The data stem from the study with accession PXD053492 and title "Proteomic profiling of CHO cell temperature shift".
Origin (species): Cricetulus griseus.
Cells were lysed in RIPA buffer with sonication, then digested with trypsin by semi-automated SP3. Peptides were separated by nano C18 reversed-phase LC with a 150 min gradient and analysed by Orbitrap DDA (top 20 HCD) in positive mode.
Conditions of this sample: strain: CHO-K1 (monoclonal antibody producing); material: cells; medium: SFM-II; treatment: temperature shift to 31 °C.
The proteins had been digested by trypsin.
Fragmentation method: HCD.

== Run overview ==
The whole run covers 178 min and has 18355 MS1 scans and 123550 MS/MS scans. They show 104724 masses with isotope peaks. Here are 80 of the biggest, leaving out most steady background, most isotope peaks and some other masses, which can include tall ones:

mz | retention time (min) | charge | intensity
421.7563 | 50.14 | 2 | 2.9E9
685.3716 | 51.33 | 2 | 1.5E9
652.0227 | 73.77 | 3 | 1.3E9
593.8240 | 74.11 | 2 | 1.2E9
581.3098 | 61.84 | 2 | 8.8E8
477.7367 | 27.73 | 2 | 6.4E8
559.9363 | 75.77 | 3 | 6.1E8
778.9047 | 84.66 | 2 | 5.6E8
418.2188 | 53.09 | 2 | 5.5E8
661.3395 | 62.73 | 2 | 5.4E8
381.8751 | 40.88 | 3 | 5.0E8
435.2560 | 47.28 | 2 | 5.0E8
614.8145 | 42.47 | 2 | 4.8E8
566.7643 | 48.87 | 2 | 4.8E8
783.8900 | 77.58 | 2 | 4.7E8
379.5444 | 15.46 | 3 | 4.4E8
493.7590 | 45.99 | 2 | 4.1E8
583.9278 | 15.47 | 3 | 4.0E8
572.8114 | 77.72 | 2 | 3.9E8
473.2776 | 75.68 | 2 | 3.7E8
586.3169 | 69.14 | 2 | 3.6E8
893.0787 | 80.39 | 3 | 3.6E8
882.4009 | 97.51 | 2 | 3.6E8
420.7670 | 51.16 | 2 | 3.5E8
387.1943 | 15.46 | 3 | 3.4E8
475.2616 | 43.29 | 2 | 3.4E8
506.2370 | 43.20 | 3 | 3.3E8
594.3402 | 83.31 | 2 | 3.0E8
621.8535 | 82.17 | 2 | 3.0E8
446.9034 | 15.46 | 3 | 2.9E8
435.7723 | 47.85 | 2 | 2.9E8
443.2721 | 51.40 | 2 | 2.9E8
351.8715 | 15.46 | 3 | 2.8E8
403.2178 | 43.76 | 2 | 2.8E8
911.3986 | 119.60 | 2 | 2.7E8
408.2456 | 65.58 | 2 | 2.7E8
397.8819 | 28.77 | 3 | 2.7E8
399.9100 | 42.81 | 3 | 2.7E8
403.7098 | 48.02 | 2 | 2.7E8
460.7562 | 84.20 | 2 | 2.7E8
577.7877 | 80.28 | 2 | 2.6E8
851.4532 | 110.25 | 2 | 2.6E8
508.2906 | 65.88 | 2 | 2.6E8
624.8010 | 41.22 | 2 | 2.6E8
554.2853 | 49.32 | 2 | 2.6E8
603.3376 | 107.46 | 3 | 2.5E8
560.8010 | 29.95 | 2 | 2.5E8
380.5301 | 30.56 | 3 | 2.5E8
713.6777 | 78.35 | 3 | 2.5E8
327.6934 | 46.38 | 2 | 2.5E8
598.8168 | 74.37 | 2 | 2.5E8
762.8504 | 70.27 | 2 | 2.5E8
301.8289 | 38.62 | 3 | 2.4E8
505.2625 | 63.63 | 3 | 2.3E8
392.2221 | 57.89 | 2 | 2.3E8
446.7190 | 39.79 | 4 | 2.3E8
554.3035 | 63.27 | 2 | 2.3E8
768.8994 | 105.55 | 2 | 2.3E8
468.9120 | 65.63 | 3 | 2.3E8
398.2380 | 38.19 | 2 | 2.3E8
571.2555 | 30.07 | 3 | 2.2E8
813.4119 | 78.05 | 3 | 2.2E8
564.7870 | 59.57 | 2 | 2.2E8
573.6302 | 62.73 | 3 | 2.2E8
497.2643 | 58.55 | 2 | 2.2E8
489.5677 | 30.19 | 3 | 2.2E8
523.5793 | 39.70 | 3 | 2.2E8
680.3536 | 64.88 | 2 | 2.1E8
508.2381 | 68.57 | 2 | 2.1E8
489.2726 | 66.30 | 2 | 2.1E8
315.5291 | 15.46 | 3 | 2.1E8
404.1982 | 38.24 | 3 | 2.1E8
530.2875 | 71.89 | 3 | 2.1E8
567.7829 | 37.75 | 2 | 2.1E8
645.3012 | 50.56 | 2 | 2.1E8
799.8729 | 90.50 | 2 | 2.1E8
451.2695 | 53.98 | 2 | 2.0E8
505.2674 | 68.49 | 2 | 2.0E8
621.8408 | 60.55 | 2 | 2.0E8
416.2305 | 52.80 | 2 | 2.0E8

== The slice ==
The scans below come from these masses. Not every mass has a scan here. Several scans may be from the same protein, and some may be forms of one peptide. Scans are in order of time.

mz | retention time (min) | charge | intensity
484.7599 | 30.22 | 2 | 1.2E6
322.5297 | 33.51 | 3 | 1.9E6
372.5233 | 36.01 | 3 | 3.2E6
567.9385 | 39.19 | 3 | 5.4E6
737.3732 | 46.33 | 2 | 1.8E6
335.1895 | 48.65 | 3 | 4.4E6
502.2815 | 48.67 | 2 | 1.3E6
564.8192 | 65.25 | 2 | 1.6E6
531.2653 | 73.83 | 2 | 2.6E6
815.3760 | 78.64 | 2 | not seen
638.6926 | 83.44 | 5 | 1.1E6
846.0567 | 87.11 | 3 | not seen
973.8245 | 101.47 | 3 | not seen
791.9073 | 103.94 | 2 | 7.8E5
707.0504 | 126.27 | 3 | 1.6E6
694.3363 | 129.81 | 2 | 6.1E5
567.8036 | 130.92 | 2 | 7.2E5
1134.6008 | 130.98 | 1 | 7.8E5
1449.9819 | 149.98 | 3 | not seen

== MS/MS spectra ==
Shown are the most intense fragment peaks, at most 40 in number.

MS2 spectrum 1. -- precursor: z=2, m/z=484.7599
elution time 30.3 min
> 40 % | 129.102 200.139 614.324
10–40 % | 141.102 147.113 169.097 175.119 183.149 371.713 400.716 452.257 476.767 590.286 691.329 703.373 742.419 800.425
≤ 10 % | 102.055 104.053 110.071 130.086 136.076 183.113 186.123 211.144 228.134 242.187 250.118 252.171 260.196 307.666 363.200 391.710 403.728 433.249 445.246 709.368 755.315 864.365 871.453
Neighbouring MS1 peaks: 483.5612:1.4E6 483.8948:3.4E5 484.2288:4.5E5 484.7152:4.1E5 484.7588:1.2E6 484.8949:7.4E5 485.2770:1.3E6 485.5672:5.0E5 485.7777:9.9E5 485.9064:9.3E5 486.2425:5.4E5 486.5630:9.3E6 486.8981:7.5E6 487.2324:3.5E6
Peak identities:
400.716: y7²⁺
800.425: y7
590.286: y5
141.102: a2
175.119: y1
169.097: b2
703.373: y6
102.055: Imm-E
871.453: y8
391.710: y7-H2O²⁺
Interpretation: PAPLSAEQR 0.90
From: Endonuclease domain containing 1 (Endod1, A0A061I7Y2)

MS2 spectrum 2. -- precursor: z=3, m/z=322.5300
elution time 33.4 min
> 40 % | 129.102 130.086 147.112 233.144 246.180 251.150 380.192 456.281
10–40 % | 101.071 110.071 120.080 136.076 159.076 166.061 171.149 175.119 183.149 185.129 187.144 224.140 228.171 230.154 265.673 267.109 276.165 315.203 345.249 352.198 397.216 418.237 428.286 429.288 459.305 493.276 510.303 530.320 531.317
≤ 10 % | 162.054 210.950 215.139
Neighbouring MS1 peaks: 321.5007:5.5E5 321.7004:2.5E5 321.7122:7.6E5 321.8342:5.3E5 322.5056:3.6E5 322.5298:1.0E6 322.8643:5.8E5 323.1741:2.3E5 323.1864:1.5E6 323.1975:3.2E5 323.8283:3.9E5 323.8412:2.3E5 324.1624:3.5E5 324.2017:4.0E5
Peak identities:
147.112: y1
129.102: y1-H2O
380.192: b3
456.281: y4-NH3
130.086: y1-NH3
251.150: b2
246.180: y2
101.071: Imm-Q
493.276: b4
345.249: y3
352.198: a3
110.071: Imm-H
418.237: y7-NH3²⁺
228.171: y2-H2O
267.109: internal-HE
Interpretation: IHEIQVVK 0.99
From: Large ribosomal subunit protein bL19m (Mrpl19, G3H0P3)

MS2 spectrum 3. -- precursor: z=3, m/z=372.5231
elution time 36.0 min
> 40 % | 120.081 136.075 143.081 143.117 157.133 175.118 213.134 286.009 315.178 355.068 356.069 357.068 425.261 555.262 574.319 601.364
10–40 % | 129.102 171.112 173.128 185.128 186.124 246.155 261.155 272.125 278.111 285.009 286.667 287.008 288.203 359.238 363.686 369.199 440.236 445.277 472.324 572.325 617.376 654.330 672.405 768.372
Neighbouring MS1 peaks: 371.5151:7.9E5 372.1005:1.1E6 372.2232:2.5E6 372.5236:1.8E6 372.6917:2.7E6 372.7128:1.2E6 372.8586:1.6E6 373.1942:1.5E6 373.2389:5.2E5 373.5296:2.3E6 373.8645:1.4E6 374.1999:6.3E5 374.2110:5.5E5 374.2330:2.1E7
Peak identities:
136.075: Imm-Y
157.133: a2
175.118: y1
555.262: y5
440.236: y4
654.330: y6
768.372: y7
185.128: b2
369.199: y3
Interpretation: ALYNVDAGHR 0.99
From: Prohibitin (Phb, G3HJP6)

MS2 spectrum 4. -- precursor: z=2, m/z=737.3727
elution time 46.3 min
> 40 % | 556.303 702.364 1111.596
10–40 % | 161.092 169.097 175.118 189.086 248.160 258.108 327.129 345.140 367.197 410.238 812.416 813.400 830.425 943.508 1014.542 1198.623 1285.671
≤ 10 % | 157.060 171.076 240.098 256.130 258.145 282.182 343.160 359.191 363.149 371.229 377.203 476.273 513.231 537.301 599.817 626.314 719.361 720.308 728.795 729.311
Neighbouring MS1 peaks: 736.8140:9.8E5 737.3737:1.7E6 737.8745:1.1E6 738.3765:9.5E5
Peak identities:
702.364: y6
1111.596: y10
556.303: y10²⁺
813.400: y7-NH3
189.086: b2
830.425: y7
345.140: b4-H2O
943.508: y8
161.092: a2
258.108: b3-H2O
169.097: internal-PA
1014.542: y9
410.238: internal-PAIQ
248.160: y2
812.416: y7-H2O
1198.623: y11
1285.671: y12
476.273: y4
377.203: y3
282.182: internal-PAI
171.076: b2-H2O
359.191: y3-H2O
256.130: internal-SPA
626.314: b7-H2O
363.149: b4
513.231: b6-H2O
599.817: y11²⁺
343.160: internal-SSPA
Interpretation: TSSSPAIQPEVETK 0.99
From: Large ribosomal subunit protein uL18m (Mrpl18, A0A8C2LUA0)

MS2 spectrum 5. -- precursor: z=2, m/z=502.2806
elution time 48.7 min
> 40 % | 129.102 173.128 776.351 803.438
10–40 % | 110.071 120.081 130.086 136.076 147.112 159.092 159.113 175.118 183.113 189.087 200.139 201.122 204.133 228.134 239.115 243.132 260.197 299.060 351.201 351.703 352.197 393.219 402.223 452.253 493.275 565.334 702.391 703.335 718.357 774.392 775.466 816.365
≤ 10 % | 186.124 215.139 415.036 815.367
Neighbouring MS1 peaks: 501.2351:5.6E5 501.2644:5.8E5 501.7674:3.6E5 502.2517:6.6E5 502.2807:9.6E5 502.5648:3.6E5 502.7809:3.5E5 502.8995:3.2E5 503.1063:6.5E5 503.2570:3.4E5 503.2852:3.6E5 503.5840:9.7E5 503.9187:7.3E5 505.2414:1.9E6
Peak identities:
173.128: a2
129.102: y1-H2O
803.438: y7
110.071: Imm-H
402.223: y7²⁺
201.122: b2
147.112: y1
702.391: y6
493.275: precursor-H2O²⁺
565.334: y5
204.133: y2
351.703: y6²⁺
120.081: Imm-F
452.253: y4
130.086: y1-NH3
239.115: internal-TH
352.197: internal-LTH
351.201: y3
183.113: b2-H2O
393.219: y7-H2O²⁺
186.124: y2-H2O
215.139: internal-LT
Interpretation: SLTHLTFGK 0.99
From: Prohibitin (Phb, G3HJP6)

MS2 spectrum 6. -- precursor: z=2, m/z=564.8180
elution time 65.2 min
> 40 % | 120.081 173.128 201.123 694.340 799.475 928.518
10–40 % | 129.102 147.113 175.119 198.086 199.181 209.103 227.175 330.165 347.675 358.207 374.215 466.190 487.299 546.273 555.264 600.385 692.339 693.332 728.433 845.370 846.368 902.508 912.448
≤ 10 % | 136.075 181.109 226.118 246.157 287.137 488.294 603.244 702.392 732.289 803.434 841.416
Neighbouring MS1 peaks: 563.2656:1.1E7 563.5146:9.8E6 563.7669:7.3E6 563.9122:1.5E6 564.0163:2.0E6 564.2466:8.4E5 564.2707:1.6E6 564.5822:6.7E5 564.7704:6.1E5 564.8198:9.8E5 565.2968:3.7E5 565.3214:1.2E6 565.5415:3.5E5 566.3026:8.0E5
Peak identities:
173.128: a2
799.475: y7
201.123: b2
928.518: y8
728.433: y6
487.299: y4
600.385: y5
175.119: y1
374.215: y3
330.165: b3
199.181: internal-II-CO
227.175: internal-II
246.157: y2
Interpretation: SLEAQIIQAR 0.99
From: Coiled-coil and C2 domain-containing protein 1B (Cc2d1b, G3GVZ4)

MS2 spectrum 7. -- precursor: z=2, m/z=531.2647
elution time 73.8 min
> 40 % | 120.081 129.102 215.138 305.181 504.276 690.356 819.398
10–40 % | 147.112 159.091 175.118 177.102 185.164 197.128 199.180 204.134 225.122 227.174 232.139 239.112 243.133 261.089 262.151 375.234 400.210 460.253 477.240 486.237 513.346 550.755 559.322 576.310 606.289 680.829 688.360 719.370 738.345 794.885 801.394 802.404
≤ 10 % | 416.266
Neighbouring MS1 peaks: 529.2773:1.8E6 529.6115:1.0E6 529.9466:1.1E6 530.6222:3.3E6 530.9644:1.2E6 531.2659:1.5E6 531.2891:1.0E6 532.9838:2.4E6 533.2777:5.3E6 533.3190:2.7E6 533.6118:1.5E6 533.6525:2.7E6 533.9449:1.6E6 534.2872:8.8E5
Peak identities:
215.138: a2
819.398: y7
243.133: b2
175.118: y1
559.322: y5
688.360: y6
232.139: y2
225.122: b2-H2O
801.394: y7-H2O
460.253: y4
Interpretation: EIMEVLDGR 0.99
From: Coiled-coil and C2 domain-containing protein 1B (Cc2d1b, G3GVZ4)

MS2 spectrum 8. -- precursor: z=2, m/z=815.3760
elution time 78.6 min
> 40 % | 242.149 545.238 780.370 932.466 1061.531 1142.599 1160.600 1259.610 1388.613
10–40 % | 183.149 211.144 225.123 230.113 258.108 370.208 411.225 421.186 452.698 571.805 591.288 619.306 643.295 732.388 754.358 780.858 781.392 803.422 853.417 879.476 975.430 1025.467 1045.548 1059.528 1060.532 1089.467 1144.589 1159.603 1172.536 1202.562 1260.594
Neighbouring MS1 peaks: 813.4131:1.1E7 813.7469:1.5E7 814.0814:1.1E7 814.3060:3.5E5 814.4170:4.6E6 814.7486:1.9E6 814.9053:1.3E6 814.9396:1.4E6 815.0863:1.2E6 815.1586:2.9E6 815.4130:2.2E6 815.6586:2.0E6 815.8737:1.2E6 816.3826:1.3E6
Peak identities:
242.149: b2
1388.613: y12
1025.467: y9
754.358: y6
421.186: y3
591.288: y5
853.417: y7
1172.536: y10
225.123: b2-NH3
Interpretation: IQESFGDVYGIC[Carbamidomethyl]NK 0.99
From: Calcium-transporting ATPase (Atp2b1, A0A8C2MK36)
Probable second peptide in the scan: HTHVQDGEAGGITQQIGATNVPLEAINEQTK/4 at m/z 814.91, with y5 619.306, y6 732.388, y7 803.422, y8 932.466, b9 975.430, y9 1045.548, b11 1089.467, y10 1142.599

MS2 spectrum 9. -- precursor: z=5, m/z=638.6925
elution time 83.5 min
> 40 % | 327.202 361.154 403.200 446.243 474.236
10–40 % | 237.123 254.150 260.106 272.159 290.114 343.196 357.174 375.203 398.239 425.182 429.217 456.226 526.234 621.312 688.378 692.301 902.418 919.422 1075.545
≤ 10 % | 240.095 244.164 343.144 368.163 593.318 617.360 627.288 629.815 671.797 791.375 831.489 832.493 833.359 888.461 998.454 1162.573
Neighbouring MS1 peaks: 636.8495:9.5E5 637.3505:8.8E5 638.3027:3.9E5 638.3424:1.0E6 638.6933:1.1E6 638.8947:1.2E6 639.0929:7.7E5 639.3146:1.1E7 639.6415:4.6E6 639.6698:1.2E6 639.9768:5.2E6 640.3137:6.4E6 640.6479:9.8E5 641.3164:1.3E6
Peak identities:
375.203: y3
791.375: b8-H2O
998.454: y8
240.095: b3-H2O
627.288: y5
Interpretation: EAGHGTQKEEIPEEELAEDVEEIDHAER 0.30 or other 0.70
From: Calcium-transporting ATPase (Atp2b1, A0A8C2MK36), if the peptide is right

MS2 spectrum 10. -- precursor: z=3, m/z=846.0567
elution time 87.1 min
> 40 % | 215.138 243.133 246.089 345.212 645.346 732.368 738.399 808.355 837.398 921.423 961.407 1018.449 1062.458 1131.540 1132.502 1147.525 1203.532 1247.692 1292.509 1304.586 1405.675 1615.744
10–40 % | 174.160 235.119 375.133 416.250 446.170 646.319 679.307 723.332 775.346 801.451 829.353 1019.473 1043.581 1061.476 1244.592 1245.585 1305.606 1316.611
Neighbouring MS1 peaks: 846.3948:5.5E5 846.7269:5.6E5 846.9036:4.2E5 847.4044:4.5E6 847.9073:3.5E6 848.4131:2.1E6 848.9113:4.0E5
Peak identities:
215.138: a2
1615.744: y15
243.133: b2
808.355: b7
1147.525: y21²⁺
1292.509: y12
345.212: y3
921.423: b8
961.407: y9
1203.532: y22-NH3²⁺
1062.458: y10
775.346: y7
416.250: y4
829.353: y8-NH3
Interpretation: IEDSEPHIPLIDDTDAEDDAPTK 0.90
From: Calcium-transporting ATPase (Atp2b1, A0A8C2MK36)

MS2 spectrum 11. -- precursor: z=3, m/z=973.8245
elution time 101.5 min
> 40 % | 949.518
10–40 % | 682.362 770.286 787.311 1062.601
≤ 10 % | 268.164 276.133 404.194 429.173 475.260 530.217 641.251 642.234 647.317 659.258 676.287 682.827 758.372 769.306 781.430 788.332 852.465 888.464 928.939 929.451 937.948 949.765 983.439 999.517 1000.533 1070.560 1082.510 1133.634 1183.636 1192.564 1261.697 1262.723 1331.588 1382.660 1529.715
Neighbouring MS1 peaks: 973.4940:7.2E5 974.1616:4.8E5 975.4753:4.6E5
Peak identities:
949.518: y10
682.362: y7
1062.601: y11
787.311: b7
770.286: b7-NH3
1133.634: y12
1082.510: b10
983.439: b9
475.260: y10²⁺
276.133: internal-FQ
852.465: y9
1261.697: y13
659.258: b6
268.164: internal-PAV
769.306: b7-H2O
781.430: y8
404.194: internal-FQQ
530.217: b5
1529.715: b14
1382.660: b13
641.251: b6-H2O
429.173: b4
642.234: b6-NH3
1192.564: b11-H2O
Interpretation: AQDNTEQPVVQTAFQQALPAVPQAGGPR at M+1 0.98
From: Coiled-coil and C2 domain-containing protein 1B (Cc2d1b, G3GVZ4)

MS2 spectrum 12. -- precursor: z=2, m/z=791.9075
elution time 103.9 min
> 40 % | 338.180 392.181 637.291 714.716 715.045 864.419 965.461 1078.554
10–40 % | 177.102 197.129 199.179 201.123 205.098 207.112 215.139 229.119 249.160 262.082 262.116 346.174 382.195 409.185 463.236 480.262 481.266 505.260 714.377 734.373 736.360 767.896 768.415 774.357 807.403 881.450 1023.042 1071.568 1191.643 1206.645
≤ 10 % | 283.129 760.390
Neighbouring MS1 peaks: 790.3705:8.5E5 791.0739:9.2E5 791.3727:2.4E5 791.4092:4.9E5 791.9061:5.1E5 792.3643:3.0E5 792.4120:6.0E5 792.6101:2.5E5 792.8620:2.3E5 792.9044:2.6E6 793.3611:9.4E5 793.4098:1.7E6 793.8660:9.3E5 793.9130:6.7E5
Peak identities:
965.461: y9
392.181: b3
1078.554: y10
864.419: y8
637.291: y5
338.180: y2
505.260: b4
201.123: a2
1191.643: y11
807.403: y7
229.119: b2
215.139: internal-IT
736.360: y6
197.129: internal-VP
Interpretation: DLYIITGAVPSDYR 0.99
From: Endonuclease domain containing 1 (Endod1, A0A061I7Y2)

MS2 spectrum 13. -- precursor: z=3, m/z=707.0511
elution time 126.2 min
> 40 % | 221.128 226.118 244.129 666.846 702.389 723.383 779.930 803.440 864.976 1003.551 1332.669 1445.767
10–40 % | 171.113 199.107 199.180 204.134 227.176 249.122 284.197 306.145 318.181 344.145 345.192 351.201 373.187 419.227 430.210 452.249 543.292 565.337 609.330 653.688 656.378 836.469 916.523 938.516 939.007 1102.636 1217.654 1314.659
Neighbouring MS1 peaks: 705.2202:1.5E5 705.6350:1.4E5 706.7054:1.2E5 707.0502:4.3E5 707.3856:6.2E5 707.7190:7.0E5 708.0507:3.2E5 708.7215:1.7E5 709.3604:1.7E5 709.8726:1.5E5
Relative to scan 5, the neutral mass is about 1115.58 Da heavier. The peaks in common include scan 5's y2, y3, y4, y5, y6 and y7.
Peak identities:
1003.551: y9
723.383: y13²⁺
1332.669: y12
221.128: internal-TF-CO
1445.767: y13
779.930: y14²⁺
803.440: y7
864.976: y16²⁺
244.129: b3
226.118: b3-H2O
702.389: y6
666.846: y12²⁺
284.197: internal-GLI
1217.654: y11
1102.636: y10
916.523: y8
249.122: internal-TF
318.181: internal-FGL
306.145: internal-TFG
204.134: y2
199.180: internal-LI-CO
344.145: internal-LDD
452.249: y4
351.201: y3
836.469: y15²⁺
543.292: b6-H2O
609.330: y11²⁺
938.516: y17²⁺
227.176: internal-LI
565.337: y5
171.113: internal-GL
419.227: internal-TFGL
1314.659: y12-H2O
656.378: b7-H2O
373.187: b4-H2O
430.210: b5-H2O
Interpretation: AATFGLILDDVSLTHLTFGK 0.99
From: Prohibitin (Phb, G3HJP6)

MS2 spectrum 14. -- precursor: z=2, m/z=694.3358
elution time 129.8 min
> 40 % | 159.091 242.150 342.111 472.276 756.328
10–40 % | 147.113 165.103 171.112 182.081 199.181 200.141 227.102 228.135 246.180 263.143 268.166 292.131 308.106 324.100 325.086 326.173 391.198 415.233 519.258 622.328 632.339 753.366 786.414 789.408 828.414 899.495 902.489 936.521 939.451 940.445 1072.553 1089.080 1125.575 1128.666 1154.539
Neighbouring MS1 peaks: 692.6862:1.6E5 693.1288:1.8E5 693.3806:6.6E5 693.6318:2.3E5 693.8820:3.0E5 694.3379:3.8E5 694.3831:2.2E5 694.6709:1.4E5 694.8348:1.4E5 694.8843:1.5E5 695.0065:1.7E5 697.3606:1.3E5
Peak identities:
342.111: y2
756.328: y6
632.339: b5
200.141: a2
786.414: b7
899.495: b8
268.166: internal-LPG
391.198: b3
228.135: b2
182.081: y1
324.100: y2-H2O
415.233: internal-PGLF
519.258: b4
Interpretation: QVYQLPGLFC[Carbamidomethyl]Y 0.95
From: Mitochondrial carrier homolog 2 (Mtch2, A0A8C2N3N0)

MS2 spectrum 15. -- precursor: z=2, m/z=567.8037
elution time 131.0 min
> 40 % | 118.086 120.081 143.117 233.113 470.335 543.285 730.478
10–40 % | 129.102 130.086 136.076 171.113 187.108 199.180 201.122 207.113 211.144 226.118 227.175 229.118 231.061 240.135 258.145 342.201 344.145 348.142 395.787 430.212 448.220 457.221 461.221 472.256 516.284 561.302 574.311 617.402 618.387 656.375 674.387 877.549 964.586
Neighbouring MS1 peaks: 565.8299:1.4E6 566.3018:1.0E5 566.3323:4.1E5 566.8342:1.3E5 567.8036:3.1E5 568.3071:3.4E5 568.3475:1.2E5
Peak identities:
233.113: y2
543.285: b6-H2O
118.086: y1
120.081: Imm-F
344.145: internal-LDD
656.375: b7-H2O
342.201: internal-ILD
561.302: b6
674.387: b7
226.118: b3-H2O
430.212: b5-H2O
448.220: b5
461.221: y4
348.142: y3
574.311: y5
Interpretation: AATFGLILDDV 0.99
From: Prohibitin (Phb, G3HJP6)

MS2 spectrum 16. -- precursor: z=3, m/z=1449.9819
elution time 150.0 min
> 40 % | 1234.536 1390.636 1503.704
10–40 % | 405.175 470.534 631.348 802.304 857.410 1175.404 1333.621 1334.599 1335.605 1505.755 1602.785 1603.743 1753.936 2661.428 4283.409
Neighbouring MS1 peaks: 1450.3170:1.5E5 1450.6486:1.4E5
Peak identities:
1390.636: y12
1234.536: y10
1503.704: y13
1333.621: y11
631.348: y5
802.304: b7
1175.404: b10
1602.785: y14
405.175: y3
857.410: y15-H2O²⁺
Interpretation: DLEEEGEEDEGLEEDAELLTELQEVLGVDEETELLDDR at M+1 0.60 or other 0.40
From: Coiled-coil and C2 domain-containing protein 1B (Cc2d1b, G3GVZ4), if the peptide is right

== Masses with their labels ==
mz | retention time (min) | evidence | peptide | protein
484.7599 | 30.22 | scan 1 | PAPLSAEQR | Endod1
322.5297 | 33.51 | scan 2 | IHEIQVVK | Mrpl19
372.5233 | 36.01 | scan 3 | ALYNVDAGHR | Phb
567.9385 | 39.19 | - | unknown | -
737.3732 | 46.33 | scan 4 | TSSSPAIQPEVETK | Mrpl18
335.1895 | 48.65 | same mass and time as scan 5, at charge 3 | SLTHLTFGK | Phb
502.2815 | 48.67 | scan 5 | SLTHLTFGK | Phb
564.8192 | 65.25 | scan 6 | SLEAQIIQAR | Cc2d1b
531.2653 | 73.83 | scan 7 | EIMEVLDGR | Cc2d1b
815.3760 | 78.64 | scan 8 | IQESFGDVYGIC[Carbamidomethyl]NK | Atp2b1
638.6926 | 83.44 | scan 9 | EAGHGTQKEEIPEEELAEDVEEIDHAER (only a guess) | Atp2b1, if the peptide is right
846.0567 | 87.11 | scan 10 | IEDSEPHIPLIDDTDAEDDAPTK | Atp2b1
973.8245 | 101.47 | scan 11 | AQDNTEQPVVQTAFQQALPAVPQAGGPR at M+1 | Cc2d1b
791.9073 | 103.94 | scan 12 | DLYIITGAVPSDYR | Endod1
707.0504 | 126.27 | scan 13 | AATFGLILDDVSLTHLTFGK | Phb
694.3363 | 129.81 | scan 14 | QVYQLPGLFC[Carbamidomethyl]Y | Mtch2
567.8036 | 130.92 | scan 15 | AATFGLILDDV | Phb
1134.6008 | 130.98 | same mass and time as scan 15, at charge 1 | AATFGLILDDV | Phb
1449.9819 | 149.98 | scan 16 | DLEEEGEEDEGLEEDAELLTELQEVLGVDEETELLDDR at M+1 (uncertain) | Cc2d1b, if the peptide is right

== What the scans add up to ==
- Scans 1 and 12: 2 peptides of Endonuclease domain containing 1 (Endod1, A0A061I7Y2). These scans cover residues 86-94 and 195-208 of its 500 residues.
- Scans 3, 5, 13 and 15: 4 peptides of Prohibitin (Phb, G3HJP6). These scans cover residues 26-35 and 158-177 of its 272 residues.
- Scans 6, 7 and 11: 3 peptides of Coiled-coil and C2 domain-containing protein 1B (Cc2d1b, G3GVZ4). These scans cover residues 137-164, 565-574 and 806-814 of its 851 residues. Scan 16 may belong here too.
- Scans 8 and 10: 2 peptides of Calcium-transporting ATPase (Atp2b1, A0A8C2MK36). These scans cover residues 49-62 and 1190-1212 of its 1258 residues. Scan 9 may belong here too.